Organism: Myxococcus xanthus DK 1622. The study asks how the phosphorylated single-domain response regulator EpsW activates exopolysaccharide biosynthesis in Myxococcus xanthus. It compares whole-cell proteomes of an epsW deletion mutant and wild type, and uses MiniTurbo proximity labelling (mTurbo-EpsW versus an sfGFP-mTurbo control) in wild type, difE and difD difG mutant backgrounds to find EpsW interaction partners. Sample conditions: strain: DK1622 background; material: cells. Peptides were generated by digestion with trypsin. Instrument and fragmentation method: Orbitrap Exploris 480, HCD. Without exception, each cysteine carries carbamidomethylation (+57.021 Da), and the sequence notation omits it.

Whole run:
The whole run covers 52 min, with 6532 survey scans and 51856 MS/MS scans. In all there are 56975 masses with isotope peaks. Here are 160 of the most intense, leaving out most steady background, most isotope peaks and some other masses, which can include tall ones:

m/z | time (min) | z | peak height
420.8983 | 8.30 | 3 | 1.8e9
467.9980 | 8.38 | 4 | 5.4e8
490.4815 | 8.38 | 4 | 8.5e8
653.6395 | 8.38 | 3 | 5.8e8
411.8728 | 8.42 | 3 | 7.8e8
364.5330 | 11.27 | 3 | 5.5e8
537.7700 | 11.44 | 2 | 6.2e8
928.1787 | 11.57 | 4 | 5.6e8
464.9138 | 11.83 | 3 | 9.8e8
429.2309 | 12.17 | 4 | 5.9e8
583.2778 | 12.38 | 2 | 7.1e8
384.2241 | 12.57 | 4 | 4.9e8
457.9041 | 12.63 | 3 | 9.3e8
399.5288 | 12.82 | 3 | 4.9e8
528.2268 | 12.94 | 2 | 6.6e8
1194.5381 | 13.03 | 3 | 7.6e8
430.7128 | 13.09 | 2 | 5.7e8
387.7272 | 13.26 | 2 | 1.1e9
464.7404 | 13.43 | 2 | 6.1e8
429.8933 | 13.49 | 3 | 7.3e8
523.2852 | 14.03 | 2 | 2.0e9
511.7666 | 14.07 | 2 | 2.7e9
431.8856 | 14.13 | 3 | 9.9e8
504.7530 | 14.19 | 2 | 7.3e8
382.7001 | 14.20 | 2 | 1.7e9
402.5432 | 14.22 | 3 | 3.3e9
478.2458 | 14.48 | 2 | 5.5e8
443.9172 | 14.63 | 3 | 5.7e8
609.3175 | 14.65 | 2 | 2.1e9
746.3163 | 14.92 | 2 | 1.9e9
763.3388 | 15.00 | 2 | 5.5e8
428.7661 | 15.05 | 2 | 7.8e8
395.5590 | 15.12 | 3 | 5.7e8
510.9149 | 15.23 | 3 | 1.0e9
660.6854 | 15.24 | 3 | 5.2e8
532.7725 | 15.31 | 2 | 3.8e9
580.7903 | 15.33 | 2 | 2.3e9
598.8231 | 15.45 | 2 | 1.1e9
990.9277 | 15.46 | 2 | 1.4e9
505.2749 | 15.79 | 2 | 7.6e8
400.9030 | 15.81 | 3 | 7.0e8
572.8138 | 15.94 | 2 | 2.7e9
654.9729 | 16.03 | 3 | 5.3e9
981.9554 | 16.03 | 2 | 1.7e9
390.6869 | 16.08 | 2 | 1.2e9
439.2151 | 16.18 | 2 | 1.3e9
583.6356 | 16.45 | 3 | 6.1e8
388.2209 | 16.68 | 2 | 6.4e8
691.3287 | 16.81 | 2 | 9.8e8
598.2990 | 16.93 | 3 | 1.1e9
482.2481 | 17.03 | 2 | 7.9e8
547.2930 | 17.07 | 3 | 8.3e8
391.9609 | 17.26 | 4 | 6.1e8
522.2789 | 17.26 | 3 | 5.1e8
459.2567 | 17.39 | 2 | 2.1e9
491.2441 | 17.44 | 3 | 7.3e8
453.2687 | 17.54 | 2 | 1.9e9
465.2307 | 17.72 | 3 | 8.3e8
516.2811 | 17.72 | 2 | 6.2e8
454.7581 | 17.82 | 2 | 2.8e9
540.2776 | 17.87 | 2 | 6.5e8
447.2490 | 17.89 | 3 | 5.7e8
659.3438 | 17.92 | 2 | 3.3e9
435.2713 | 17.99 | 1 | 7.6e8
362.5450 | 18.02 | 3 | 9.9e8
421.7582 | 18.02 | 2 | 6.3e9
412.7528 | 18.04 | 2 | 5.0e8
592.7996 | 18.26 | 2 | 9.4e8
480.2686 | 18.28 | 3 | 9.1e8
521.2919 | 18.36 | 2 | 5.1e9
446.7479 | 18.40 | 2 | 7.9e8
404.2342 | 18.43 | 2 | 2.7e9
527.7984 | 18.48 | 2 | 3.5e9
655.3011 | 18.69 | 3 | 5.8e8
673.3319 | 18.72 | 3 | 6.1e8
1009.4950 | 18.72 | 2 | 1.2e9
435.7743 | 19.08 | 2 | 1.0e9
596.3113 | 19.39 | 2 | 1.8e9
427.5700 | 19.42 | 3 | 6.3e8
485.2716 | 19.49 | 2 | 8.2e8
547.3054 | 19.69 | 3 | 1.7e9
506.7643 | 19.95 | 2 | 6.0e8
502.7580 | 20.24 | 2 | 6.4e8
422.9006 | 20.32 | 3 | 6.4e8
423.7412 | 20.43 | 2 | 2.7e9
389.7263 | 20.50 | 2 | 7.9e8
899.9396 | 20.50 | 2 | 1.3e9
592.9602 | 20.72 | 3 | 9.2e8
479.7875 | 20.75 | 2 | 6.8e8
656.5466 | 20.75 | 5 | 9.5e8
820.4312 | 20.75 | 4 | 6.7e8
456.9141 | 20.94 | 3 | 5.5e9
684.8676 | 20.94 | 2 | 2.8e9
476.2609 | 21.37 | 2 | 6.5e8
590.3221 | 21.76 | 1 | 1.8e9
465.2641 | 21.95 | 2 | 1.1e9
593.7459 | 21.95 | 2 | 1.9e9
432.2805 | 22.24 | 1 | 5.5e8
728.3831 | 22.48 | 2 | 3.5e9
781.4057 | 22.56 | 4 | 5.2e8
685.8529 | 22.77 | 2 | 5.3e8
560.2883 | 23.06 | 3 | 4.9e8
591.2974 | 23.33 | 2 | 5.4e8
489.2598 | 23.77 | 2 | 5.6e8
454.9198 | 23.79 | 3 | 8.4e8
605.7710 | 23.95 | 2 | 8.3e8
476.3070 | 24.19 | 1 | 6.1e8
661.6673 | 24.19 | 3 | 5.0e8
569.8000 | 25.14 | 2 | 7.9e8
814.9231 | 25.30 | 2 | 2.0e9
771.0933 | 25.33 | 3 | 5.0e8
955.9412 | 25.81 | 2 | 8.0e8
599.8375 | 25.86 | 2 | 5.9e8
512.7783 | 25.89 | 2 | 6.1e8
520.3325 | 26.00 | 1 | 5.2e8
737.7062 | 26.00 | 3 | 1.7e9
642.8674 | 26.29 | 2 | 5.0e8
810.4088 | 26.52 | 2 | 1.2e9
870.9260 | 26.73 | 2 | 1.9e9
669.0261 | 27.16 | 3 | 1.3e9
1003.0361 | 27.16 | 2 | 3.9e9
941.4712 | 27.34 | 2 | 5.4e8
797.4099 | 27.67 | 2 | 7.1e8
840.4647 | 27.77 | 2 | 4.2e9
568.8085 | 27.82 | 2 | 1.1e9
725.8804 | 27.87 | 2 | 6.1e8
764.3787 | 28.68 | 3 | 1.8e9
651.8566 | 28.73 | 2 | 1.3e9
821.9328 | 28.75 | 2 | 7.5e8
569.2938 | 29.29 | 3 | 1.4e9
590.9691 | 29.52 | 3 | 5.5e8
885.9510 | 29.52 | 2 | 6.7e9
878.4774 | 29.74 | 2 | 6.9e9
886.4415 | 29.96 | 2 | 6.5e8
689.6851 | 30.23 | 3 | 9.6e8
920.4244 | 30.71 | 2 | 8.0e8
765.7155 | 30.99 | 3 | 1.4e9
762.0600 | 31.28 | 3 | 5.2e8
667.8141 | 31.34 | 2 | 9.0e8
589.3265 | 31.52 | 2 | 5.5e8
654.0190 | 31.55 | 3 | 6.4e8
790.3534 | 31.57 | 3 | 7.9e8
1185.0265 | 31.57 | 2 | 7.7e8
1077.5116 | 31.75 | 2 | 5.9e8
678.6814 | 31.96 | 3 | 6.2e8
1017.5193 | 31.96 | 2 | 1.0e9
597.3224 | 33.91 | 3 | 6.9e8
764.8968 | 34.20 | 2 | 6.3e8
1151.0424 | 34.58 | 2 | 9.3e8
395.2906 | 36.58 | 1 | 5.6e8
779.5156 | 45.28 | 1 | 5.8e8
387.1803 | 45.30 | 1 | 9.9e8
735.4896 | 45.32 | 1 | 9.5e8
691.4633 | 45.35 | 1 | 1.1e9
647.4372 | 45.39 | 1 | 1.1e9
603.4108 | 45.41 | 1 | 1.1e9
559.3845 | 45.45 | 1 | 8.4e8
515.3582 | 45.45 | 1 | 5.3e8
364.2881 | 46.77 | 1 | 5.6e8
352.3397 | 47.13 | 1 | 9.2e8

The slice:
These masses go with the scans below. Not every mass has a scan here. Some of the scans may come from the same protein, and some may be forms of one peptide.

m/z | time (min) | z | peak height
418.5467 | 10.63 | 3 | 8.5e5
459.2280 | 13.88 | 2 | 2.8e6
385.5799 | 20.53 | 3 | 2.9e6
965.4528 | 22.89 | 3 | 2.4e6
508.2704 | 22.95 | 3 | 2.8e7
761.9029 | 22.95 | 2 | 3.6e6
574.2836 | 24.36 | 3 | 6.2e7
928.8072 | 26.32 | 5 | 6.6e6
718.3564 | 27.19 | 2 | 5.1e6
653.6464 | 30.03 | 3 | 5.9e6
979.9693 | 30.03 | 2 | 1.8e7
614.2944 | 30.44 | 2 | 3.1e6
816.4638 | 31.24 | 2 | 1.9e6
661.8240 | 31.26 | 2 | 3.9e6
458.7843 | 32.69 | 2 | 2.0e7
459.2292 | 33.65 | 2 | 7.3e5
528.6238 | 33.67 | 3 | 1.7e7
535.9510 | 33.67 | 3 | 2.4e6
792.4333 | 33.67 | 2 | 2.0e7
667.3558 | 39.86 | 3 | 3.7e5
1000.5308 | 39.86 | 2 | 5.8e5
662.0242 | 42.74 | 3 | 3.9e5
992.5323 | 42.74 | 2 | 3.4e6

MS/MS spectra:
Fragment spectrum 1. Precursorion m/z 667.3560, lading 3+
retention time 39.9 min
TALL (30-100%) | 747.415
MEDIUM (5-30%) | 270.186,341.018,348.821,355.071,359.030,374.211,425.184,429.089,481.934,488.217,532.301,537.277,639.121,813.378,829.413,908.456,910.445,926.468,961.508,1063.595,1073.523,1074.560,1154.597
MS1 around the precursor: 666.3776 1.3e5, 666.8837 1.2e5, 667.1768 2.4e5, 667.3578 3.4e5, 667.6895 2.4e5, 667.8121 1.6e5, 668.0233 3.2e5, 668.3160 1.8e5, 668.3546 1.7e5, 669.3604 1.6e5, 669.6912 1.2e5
Shortlist:
#1 SGPVM[Oxidation]PDLIIDVPLFSQR: strong, 90%
Peak labels: {"y6 2+": 374.211, "b5": 488.217, "y4": 537.277, "y6": 747.415, "b8": 813.378, "b9-H2O": 908.456, "b9": 926.468, "y8": 961.508}

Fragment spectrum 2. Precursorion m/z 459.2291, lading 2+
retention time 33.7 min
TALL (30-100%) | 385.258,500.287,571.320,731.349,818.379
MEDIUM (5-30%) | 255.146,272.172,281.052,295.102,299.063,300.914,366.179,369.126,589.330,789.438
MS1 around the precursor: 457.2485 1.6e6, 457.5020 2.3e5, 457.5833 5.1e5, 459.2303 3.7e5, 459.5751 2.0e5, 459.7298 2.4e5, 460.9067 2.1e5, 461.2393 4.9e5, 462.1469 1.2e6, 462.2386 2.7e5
Shortlist:
#1 VSCADLPR: very strong, 99%
Peak labels: {"y2-NH3": 255.146, "y2": 272.172, "y6 2+": 366.179, "y3": 385.258, "y4": 500.287, "y5": 571.320, "y6": 731.349, "y7": 818.379}

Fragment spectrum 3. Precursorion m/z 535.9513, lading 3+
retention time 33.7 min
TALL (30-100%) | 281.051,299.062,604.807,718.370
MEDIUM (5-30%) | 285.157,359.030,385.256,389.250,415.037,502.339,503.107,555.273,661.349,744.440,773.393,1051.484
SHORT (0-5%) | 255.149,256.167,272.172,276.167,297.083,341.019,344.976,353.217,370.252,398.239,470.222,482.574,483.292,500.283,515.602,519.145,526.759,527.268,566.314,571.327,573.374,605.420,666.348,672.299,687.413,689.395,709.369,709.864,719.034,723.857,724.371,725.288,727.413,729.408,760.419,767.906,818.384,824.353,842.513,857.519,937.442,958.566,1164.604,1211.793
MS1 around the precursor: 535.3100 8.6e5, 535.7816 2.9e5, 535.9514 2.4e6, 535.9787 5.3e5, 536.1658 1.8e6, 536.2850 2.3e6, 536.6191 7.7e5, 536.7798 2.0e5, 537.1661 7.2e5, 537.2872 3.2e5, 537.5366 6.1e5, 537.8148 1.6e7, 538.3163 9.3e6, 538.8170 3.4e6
Shortlist: unassigned

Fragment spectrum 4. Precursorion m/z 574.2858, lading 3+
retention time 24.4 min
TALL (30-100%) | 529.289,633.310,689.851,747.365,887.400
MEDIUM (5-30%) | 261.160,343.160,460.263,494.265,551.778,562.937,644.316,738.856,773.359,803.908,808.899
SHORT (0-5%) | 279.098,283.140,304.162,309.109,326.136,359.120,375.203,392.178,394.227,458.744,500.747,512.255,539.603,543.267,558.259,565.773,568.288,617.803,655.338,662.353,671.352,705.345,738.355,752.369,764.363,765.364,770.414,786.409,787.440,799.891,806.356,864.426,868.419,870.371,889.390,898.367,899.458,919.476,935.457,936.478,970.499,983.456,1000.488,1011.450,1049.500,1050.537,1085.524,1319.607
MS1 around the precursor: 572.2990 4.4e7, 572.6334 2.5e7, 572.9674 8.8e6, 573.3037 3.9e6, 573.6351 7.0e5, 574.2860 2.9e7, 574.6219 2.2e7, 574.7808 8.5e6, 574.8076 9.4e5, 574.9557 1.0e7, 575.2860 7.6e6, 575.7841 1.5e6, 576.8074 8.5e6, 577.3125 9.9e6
Shortlist:
#1 NLDLYDAEVIDRER: very strong, 99%
Peak labels: {"YD internal": 279.098, "y2": 304.162, "b3-NH3": 326.136, "b3": 343.160, "y6 2+": 394.227, "y7 2+": 458.744, "y3": 460.263, "y8 2+": 494.265, "y9-NH3 2+": 543.267, "y9 2+": 551.778, "y4-NH3": 558.259, "precursor-H2O 3+": 568.288, "y10 2+": 633.310, "y5-NH3": 671.352, "y11 2+": 689.851, "y12-H2O 2+": 738.355, "y12-NH3 2+": 738.856, "y12 2+": 747.365, "b13-NH3 2+": 765.364, "y6-NH3": 770.414, "y6": 787.440, "y13 2+": 803.908, "y7-NH3": 899.458, "y8-NH3": 970.499, "y9-NH3": 1085.524}
Probably mixed in: FLNEDPWAR (2+, m/z 574.28): b2 261.160, b3 375.203, y4 529.289, y5 644.316, y6 773.359, y7 887.400, y8 1000.488

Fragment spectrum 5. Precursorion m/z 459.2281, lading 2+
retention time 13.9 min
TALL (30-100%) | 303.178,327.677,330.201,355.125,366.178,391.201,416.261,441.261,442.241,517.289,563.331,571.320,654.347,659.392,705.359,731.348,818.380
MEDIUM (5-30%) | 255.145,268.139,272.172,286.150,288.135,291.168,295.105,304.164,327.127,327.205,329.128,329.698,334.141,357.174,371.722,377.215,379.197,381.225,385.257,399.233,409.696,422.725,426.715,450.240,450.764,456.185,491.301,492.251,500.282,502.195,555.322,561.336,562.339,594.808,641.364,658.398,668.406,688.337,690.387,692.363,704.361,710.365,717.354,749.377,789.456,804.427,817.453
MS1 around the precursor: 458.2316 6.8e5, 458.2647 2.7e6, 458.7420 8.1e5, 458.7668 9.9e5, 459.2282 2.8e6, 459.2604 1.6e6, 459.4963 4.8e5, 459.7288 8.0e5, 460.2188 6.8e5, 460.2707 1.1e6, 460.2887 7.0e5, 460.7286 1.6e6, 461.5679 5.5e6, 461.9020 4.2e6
Same precursor as scan 2, but 20 min earlier. The peaks in common include that scan's y2, y3, y4, y5, y6, y6 2+ and y7.
Shortlist:
#1 VSCADLPR: very strong, 99%
Peak labels: {"y2-NH3": 255.145, "y2": 272.172, "b3-H2O": 329.128, "y6-H2O 2+": 357.174, "y6 2+": 366.178, "y3": 385.257, "y7 2+": 409.696, "y4": 500.282, "y5": 571.320, "y6": 731.348, "y7": 818.380}

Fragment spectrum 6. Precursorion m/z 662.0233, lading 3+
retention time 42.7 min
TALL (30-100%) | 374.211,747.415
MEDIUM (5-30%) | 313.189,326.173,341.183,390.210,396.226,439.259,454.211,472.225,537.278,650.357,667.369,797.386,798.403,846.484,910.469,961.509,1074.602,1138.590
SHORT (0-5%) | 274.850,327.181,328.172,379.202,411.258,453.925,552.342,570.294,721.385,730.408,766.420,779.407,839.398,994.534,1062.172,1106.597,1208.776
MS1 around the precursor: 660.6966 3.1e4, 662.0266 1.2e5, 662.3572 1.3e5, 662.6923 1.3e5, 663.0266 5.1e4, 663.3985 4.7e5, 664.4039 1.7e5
Compared with scan 1, this peptide measures about 16.00 Da lighter. The peaks in common include that scan's y4, y6, y6 2+ and y8. Shifted by that mass: scan 1's b5 to 472.225, b8 to 797.386, b9 to 910.469.
Shortlist:
#1 SGPVMPDLIIDVPLFSQR: very strong, 99%
Peak labels: {"a4": 313.189, "PDL internal": 326.173, "b4": 341.183, "y6 2+": 374.211, "y3": 390.210, "PDLI internal": 439.259, "b5-H2O": 454.211, "b5": 472.225, "y4": 537.278, "PDLII internal": 552.342, "y5": 650.357, "PDLIID internal": 667.369, "y6": 747.415, "b8": 797.386, "y7": 846.484, "b9": 910.469, "y8": 961.509, "y9": 1074.602, "b11": 1138.590}

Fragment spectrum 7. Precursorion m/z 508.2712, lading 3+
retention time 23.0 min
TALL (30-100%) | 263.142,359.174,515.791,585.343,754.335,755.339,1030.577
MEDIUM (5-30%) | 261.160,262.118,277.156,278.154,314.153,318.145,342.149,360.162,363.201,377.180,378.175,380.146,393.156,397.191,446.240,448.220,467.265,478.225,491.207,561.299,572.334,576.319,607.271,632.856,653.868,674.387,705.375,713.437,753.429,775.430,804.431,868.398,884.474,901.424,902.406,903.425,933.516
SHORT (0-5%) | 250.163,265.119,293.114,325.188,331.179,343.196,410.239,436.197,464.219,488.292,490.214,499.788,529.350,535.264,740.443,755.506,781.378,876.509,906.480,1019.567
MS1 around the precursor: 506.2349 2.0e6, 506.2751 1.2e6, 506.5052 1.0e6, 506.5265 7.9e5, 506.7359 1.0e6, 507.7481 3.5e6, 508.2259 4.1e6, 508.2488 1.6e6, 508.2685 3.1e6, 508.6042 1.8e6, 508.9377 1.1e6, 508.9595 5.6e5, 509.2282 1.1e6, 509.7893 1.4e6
Shortlist:
#1 SEYLPGYKPPLMK: very strong, 99%
Peak labels: {"y2": 278.154, "PGY internal": 318.145, "b3": 380.146, "PGYK internal": 446.240, "y8 2+": 467.265, "y4": 488.292, "y9 2+": 515.791, "y10 2+": 572.334, "y5": 585.343, "y11 2+": 653.868, "y6": 713.437, "y7": 876.509, "y8": 933.516, "y9": 1030.577}

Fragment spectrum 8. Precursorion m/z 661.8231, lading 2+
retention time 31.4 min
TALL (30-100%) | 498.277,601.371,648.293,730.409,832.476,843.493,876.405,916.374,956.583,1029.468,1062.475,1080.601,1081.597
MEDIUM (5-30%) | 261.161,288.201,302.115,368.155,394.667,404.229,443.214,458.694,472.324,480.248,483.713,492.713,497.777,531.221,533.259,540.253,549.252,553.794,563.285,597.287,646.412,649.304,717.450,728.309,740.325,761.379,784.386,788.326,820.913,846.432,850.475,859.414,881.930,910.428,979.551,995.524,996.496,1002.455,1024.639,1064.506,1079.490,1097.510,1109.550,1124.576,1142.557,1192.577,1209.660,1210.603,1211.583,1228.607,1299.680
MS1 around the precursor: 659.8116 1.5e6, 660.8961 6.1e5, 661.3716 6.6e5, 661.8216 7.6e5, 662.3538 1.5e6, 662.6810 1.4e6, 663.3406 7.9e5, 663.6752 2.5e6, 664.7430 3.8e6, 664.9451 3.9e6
Shortlist:
#1 FLWDIDEATGR: strong, 90%
Peak labels: {"b2": 261.161, "y4": 404.229, "y5": 533.259, "y6": 648.293, "y7": 761.379, "y8": 876.405, "y9": 1062.475}
Probably mixed in: THEYEQQLIIEEAILR (3+, m/z 662.35): y2 288.201, b3 368.155, y4 472.324, b4 531.221, y6 730.409, y7 843.493, b7 916.374, b8 1029.468

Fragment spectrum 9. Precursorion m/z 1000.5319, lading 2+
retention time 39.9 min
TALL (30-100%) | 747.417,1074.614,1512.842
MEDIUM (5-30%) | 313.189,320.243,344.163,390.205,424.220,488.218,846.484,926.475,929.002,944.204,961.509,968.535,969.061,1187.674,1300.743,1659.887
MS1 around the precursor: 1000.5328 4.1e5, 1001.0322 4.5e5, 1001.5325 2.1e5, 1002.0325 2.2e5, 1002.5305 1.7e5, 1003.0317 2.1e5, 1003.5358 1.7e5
Same neutral mass as scan 1, in a different charge state and at about the same time. The peaks in common include that scan's b5, b9, y6 and y8.
Shortlist:
#1 SGPVM[Oxidation]PDLIIDVPLFSQR: very strong, 99%
Peak labels: {"PVM[Oxidation] internal": 344.163, "y3": 390.205, "b5-CH4SO": 424.220, "b5": 488.218, "y6": 747.417, "y7": 846.484, "b9": 926.475, "y8": 961.509, "precursor-CH4SO 2+": 968.535, "y9": 1074.614, "y10": 1187.674, "y11": 1300.743, "y13": 1512.842, "y14": 1659.887}

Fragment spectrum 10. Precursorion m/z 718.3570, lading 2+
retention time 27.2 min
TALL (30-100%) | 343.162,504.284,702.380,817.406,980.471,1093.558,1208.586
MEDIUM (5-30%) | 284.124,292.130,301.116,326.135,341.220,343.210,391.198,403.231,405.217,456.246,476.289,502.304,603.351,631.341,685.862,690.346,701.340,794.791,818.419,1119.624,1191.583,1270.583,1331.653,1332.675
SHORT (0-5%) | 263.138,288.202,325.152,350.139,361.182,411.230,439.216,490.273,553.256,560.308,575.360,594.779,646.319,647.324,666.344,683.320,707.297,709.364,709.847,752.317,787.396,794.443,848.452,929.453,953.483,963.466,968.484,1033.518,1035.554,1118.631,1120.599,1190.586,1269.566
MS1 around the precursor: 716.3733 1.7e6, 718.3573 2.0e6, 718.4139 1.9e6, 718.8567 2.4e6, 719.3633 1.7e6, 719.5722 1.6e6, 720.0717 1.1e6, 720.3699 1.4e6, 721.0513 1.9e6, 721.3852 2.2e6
Shortlist:
#1 NLDLYDAEVIDR: very strong, 99%
Peak labels: {"b3-H2O": 325.152, "b3-NH3": 326.135, "b3": 343.162, "y3": 403.231, "b4-NH3": 439.216, "b4": 456.246, "y4": 502.304, "y5": 631.341, "y6": 702.380, "precursor-NH3 2+": 709.847, "y7": 817.406, "y8": 980.471, "y9": 1093.558, "y10": 1208.586}

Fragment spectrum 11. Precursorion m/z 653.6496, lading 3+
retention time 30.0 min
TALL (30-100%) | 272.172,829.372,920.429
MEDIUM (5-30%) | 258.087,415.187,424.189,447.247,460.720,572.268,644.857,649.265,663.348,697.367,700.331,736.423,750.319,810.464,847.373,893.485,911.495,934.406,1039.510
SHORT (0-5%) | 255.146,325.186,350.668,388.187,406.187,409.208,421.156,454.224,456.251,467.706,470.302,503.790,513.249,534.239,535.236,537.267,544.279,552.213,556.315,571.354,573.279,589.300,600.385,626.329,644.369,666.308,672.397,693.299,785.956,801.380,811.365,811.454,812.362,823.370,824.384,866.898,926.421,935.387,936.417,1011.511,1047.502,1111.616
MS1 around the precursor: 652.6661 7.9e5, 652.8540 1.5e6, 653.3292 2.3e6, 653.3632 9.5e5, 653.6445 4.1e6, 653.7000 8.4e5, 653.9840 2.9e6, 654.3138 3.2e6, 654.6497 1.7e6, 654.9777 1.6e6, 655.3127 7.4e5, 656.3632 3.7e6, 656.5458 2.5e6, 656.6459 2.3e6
Shortlist:
#1 YPDPVQEPIPCYLDPR: very strong, 98%
Peak labels: {"y2-NH3": 255.146, "y2": 272.172, "PVQ internal": 325.186, "PDPV internal": 409.208, "PCY internal": 421.156, "y7 2+": 460.720, "IPCY internal": 534.239, "PDPVQ internal": 537.267, "a5": 544.279, "CYLD internal": 552.213, "b5": 572.268, "PCYLD internal": 649.265, "y5": 663.348, "PDPVQE internal": 666.308, "b6": 700.331, "a7": 801.380, "b7-H2O": 811.365, "y6": 823.370, "b7": 829.372, "y7": 920.429, "b8": 926.421, "a9": 1011.511, "b9": 1039.510}
Probably mixed in: HVFELALTLSPGSAECAR (3+, m/z 653.33): y3 406.187, b4 513.249, b5 626.329, y6 693.299, b6 697.367, y7 750.319, y8 847.373, b8 911.495, y9 934.406, b10 1111.616

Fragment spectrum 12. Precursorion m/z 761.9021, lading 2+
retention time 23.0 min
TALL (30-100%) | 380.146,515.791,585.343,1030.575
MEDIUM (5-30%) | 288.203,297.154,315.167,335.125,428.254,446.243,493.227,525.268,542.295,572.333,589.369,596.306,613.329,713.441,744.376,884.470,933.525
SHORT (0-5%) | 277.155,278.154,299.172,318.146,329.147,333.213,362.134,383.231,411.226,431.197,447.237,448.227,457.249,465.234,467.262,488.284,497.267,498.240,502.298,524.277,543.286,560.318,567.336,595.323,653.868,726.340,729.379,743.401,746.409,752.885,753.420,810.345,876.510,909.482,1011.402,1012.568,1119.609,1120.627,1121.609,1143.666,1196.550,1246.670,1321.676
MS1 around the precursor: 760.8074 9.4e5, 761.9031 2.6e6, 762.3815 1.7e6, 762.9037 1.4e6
The same neutral mass as scan 7, at another charge and at about the same time. Shared peaks include that scan's y6, y7, y8, y8 2+, y9, y9 2+, y10 2+ and y11 2+.
Shortlist:
#1 SEYLPGYKPPLMK: very strong, 99%
Peak labels: {"YL internal": 277.155, "y2": 278.154, "PGY internal": 318.146, "b3-H2O": 362.134, "b3": 380.146, "PGYK internal": 446.243, "a4": 465.234, "y8 2+": 467.262, "y4": 488.284, "b4": 493.227, "y9 2+": 515.791, "y10 2+": 572.333, "y5": 585.343, "y11 2+": 653.868, "y6": 713.441, "precursor-H2O 2+": 752.885, "y7": 876.510, "y8": 933.525, "y9": 1030.575, "y10": 1143.666}

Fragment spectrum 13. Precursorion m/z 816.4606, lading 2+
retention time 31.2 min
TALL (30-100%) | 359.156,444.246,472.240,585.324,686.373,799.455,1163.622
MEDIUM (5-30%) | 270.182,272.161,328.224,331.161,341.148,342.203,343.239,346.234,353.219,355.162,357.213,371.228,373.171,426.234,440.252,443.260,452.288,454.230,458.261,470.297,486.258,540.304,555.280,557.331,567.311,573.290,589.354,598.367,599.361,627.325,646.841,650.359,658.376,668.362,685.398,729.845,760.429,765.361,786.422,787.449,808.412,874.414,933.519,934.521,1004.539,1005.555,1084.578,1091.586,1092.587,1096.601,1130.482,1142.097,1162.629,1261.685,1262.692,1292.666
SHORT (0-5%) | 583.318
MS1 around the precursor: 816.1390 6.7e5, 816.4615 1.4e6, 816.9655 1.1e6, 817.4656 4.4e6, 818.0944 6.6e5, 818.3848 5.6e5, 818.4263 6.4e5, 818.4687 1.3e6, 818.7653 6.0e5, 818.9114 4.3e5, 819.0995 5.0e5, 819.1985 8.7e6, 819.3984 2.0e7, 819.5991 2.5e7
Shortlist:
#1 TVAVVASAFTSPLVNR: very strong, 99%
Peak labels: {"b3": 272.161, "b4-H2O": 353.219, "b4": 371.228, "b5-H2O": 452.288, "y8-H2O 2+": 458.261, "b5": 470.297, "y5": 598.367, "y6-NH3": 668.362, "y6": 685.398, "y8": 933.519, "y9": 1004.539, "y10": 1091.586, "y11": 1162.629, "y12": 1261.685}

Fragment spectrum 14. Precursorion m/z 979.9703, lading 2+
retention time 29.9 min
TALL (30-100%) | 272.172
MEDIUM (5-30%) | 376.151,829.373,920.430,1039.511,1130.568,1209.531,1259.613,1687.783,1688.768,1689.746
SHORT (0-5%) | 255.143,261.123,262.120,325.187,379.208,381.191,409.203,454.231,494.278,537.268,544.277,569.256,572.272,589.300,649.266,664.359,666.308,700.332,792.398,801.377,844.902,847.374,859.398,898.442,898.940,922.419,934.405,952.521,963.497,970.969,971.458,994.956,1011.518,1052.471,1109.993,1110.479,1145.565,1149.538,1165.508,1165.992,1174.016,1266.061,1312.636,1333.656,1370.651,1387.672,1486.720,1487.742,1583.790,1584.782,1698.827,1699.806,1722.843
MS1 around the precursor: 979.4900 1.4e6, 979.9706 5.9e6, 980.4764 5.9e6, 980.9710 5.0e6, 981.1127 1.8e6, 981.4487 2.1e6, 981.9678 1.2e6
Same neutral mass as scan 11, in a different charge state and at about the same time. The peaks in common include that scan's b5, b6, b7, b9, y2 and y7.
Shortlist:
#1 YPDPVQEPIPCYLDPR: very strong, 99%
Peak labels: {"y2-NH3": 255.143, "b2": 261.123, "y2": 272.172, "PVQ internal": 325.187, "b3": 376.151, "PVQE internal": 454.231, "PDPVQ internal": 537.268, "a5": 544.277, "b5": 572.272, "PCYLD internal": 649.266, "PDPVQE internal": 666.308, "b6": 700.332, "y13 2+": 792.398, "a7": 801.377, "b7": 829.373, "y15 2+": 898.442, "y15 2+ iso1": 898.940, "y7": 920.430, "precursor-H2O 2+": 970.969, "precursor-NH3 2+": 971.458, "a9": 1011.518, "b9": 1039.511, "y9": 1130.568, "y10": 1259.613, "y11-NH3": 1370.651, "y11": 1387.672, "y13": 1583.790, "y13 iso1": 1584.782, "b14": 1687.783, "y14": 1698.827}

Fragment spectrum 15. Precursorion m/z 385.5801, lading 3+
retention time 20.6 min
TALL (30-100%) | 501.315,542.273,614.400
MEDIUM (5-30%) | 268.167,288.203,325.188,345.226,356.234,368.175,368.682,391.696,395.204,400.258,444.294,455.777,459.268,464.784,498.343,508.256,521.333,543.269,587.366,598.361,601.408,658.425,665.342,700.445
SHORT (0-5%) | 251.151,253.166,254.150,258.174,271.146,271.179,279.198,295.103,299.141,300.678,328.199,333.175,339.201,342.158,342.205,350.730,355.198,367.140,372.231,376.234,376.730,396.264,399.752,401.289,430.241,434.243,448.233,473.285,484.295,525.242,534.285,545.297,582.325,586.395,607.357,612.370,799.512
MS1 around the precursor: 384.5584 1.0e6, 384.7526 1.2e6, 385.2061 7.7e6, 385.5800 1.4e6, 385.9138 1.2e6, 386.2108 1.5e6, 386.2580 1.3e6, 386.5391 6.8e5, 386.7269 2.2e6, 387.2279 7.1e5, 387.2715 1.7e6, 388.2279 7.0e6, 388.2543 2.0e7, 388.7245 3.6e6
Shortlist:
#1 LIEVLKGAGVR: strong, 90%
Peak labels: {"y7 2+": 350.730, "y8 2+": 400.258, "y9-H2O 2+": 455.777, "y5": 459.268, "y9 2+": 464.784, "y10 2+": 521.333, "y6": 587.366, "y7": 700.445, "y8": 799.512}

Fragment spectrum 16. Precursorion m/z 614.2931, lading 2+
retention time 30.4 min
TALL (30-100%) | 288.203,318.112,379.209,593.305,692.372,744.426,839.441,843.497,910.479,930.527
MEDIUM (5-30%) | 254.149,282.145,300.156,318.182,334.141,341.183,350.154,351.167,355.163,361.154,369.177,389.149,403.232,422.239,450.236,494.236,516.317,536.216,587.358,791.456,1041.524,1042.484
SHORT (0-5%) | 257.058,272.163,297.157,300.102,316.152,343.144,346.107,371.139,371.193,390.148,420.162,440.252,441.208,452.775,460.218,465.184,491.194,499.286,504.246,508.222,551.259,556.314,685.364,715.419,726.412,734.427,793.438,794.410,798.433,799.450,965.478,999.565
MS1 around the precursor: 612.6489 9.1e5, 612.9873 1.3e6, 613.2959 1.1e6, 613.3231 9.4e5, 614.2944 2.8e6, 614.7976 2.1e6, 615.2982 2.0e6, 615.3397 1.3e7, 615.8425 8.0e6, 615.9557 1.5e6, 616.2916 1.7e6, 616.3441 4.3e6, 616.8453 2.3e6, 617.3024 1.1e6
Shortlist:
#1 ADMAFVVDGFR: very strong, 99%
Peak labels: {"y5 2+": 297.157, "b3-H2O": 300.102, "b3": 318.112, "AFV internal": 318.182, "MAF internal": 350.154, "a4": 361.154, "b4-H2O": 371.139, "VVDG internal": 371.193, "y3": 379.209, "b4": 389.149, "DMAF internal": 465.184, "y4": 494.236, "a5": 508.222, "b5": 536.216, "y5": 593.305, "y6": 692.372, "y7": 839.441, "y8": 910.479, "y9": 1041.524}

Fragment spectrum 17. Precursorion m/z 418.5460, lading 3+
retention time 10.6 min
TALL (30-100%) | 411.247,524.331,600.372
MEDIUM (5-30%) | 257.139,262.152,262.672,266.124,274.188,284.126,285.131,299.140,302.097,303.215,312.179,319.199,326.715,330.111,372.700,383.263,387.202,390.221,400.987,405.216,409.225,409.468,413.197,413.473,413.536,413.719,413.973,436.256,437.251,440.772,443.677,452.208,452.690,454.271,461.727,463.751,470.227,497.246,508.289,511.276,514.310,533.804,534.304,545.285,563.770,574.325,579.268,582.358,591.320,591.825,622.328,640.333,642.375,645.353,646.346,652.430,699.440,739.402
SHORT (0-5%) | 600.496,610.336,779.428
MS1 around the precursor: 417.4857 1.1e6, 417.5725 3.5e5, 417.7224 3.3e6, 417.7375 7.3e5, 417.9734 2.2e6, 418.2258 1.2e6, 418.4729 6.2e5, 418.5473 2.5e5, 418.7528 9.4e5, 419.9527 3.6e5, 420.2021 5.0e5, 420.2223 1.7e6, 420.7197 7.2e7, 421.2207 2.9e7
Shortlist:
#1 YYFHQPNKR picked at isotope +1: very strong, 99%
Peak labels: {"a2": 299.140, "y2": 303.215, "y6 2+": 390.221, "y7 2+": 463.751, "y4": 514.310, "y8 2+": 545.285, "y5": 642.375, "y6": 779.428}

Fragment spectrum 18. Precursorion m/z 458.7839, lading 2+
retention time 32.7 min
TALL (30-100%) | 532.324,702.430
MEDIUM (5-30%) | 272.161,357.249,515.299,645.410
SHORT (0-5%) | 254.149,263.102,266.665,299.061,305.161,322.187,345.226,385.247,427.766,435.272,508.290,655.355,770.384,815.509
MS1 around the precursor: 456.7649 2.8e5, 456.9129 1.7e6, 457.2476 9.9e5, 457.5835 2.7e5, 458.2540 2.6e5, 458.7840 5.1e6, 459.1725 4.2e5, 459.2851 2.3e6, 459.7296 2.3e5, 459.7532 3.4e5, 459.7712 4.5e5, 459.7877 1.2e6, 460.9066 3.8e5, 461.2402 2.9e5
Shortlist:
#1 TLGLPLFR: very strong, 99%
Peak labels: {"b3-H2O": 254.149, "y4 2+": 266.665, "b3": 272.161, "y2-NH3": 305.161, "y2": 322.187, "a4": 357.249, "b4": 385.247, "y3": 435.272, "y4-NH3": 515.299, "y4": 532.324, "y5": 645.410, "y6": 702.430, "y7": 815.509}

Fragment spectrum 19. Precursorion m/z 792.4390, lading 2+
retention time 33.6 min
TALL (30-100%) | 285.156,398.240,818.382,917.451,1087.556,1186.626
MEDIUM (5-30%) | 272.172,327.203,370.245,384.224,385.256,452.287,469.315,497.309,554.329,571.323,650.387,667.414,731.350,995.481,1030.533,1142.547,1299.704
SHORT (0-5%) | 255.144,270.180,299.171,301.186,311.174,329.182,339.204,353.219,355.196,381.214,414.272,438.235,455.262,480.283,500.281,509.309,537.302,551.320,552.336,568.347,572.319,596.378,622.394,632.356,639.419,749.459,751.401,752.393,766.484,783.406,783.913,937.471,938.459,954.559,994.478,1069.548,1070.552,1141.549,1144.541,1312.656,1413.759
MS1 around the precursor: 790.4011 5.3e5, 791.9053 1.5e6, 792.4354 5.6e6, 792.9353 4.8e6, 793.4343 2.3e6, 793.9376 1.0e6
Relative to scan 2, this peptide measures about 666.42 Da heavier. The two peak together, so the shorter may have broken off the longer in the ion source. Recurring here: scan 2's y2, y3, y4, y5, y6 and y7.
Shortlist:
#1 AVNIVGLVSCADLPR: strong, 90%
Peak labels: {"y2-NH3": 255.144, "IVG internal": 270.180, "y2": 272.172, "b3": 285.156, "VNI internal": 327.203, "a4": 370.245, "b4-NH3": 381.214, "NIVG internal": 384.224, "y3": 385.256, "b4": 398.240, "a5": 469.315, "b5-NH3": 480.283, "b5": 497.309, "y4": 500.281, "b6-NH3": 537.302, "b6": 554.329, "y5": 571.323, "a7": 639.419, "b7-NH3": 650.387, "b7": 667.414, "y6": 731.350, "b8-NH3": 749.459, "b8": 766.484, "precursor-NH3 2+": 783.913, "y7": 818.382, "y8": 917.451, "y9": 1030.533, "y10-H2O": 1069.548, "y10-H2O iso1": 1070.552, "y10": 1087.556, "y11": 1186.626, "y12": 1299.704, "y13": 1413.759}

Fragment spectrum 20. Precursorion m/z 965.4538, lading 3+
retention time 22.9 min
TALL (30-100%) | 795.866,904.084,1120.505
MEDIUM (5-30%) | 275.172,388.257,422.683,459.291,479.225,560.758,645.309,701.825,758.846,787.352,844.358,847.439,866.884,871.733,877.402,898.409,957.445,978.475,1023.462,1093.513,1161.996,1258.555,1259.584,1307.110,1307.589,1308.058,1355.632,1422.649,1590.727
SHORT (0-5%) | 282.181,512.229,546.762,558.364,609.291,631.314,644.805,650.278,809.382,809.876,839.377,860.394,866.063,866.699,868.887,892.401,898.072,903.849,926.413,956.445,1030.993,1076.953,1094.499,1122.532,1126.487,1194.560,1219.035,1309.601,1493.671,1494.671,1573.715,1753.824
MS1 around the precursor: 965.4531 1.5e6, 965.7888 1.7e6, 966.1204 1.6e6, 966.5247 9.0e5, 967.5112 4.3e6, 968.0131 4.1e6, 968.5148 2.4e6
Shortlist:
#1 AIPPPENDGHIYPANNTDMCEVALQK: very strong, 99%
Peak labels: {"y2": 275.172, "b3": 282.181, "y3": 388.257, "y4": 459.291, "y5": 558.364, "PPPEND internal": 650.278, "y14-NH3 2+": 787.352, "y14 2+": 795.866, "y7": 847.439, "y15-NH3 2+": 868.887, "y23 3+": 871.733, "y15 2+": 877.402, "y24 3+": 904.084, "y8": 978.475, "y18 2+": 1030.993, "y9": 1093.513, "y10": 1194.560, "y22 2+": 1258.555, "y23 2+": 1307.110, "y24 2+": 1355.632, "y12": 1422.649, "y13": 1493.671, "y13 iso1": 1494.671, "y14-NH3": 1573.715, "y14": 1590.727}

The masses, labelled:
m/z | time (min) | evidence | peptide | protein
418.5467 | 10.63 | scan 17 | YYFHQPNKR picked at isotope +1 | Beta-ketoacyl-acyl carrier protein synthase (Q1CVW2)
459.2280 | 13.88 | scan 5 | VSCADLPR | Immunity MXAN-0049 protein domain-containing protein (Q1DAJ6)
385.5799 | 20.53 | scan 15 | LIEVLKGAGVR | Immunity MXAN-0049 protein domain-containing protein (Q1DAJ6)
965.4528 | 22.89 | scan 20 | AIPPPENDGHIYPANNTDMCEVALQK | Beta-ketoacyl-acyl carrier protein synthase (Q1CVW2)
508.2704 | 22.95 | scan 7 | SEYLPGYKPPLMK | Immunity MXAN-0049 protein domain-containing protein (Q1DAJ6)
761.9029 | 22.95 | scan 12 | SEYLPGYKPPLMK | Immunity MXAN-0049 protein domain-containing protein (Q1DAJ6)
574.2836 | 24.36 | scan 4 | NLDLYDAEVIDRER | Immunity MXAN-0049 protein domain-containing protein (Q1DAJ6)
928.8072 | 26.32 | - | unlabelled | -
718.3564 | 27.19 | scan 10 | NLDLYDAEVIDR | Immunity MXAN-0049 protein domain-containing protein (Q1DAJ6)
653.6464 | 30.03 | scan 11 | YPDPVQEPIPCYLDPR | Immunity MXAN-0049 protein domain-containing protein (Q1DAJ6)
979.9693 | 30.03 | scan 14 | YPDPVQEPIPCYLDPR | Immunity MXAN-0049 protein domain-containing protein (Q1DAJ6)
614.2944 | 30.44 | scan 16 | ADMAFVVDGFR | Beta-ketoacyl-acyl carrier protein synthase (Q1CVW2)
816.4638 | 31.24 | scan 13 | TVAVVASAFTSPLVNR | Beta-ketoacyl-acyl carrier protein synthase (Q1CVW2)
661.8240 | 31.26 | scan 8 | FLWDIDEATGR | Beta-ketoacyl-acyl carrier protein synthase (Q1CVW2)
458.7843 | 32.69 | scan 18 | TLGLPLFR | Immunity MXAN-0049 protein domain-containing protein (Q1DAJ6)
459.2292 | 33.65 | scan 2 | VSCADLPR | Immunity MXAN-0049 protein domain-containing protein (Q1DAJ6)
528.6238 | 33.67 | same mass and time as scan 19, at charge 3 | AVNIVGLVSCADLPR | Immunity MXAN-0049 protein domain-containing protein (Q1DAJ6)
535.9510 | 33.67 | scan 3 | unlabelled | -
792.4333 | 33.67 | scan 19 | AVNIVGLVSCADLPR | Immunity MXAN-0049 protein domain-containing protein (Q1DAJ6)
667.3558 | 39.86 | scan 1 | SGPVM[Oxidation]PDLIIDVPLFSQR | Immunity MXAN-0049 protein domain-containing protein (Q1DAJ6)
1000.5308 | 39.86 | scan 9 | SGPVM[Oxidation]PDLIIDVPLFSQR | Immunity MXAN-0049 protein domain-containing protein (Q1DAJ6)
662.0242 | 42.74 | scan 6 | SGPVMPDLIIDVPLFSQR | Immunity MXAN-0049 protein domain-containing protein (Q1DAJ6)
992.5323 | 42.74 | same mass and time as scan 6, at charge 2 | SGPVMPDLIIDVPLFSQR | Immunity MXAN-0049 protein domain-containing protein (Q1DAJ6)

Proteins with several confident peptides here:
- Scans 1, 2, 4, 5, 6, 7, 9, 10, 11, 12, 14, 15, 18 and 19: 9 peptides of Immunity MXAN-0049 protein domain-containing protein (MXAN_2099, Q1DAJ6). These scans cover residues 5-63, 72-99 and 110-117 of its 154 residues.
- Scans 8, 13, 16, 17 and 20: 5 peptides of Beta-ketoacyl-acyl carrier protein synthase (MXAN_7353, Q1CVW2). These scans cover residues 47-83, 157-172, 252-262 and 292-300 of its 370 residues.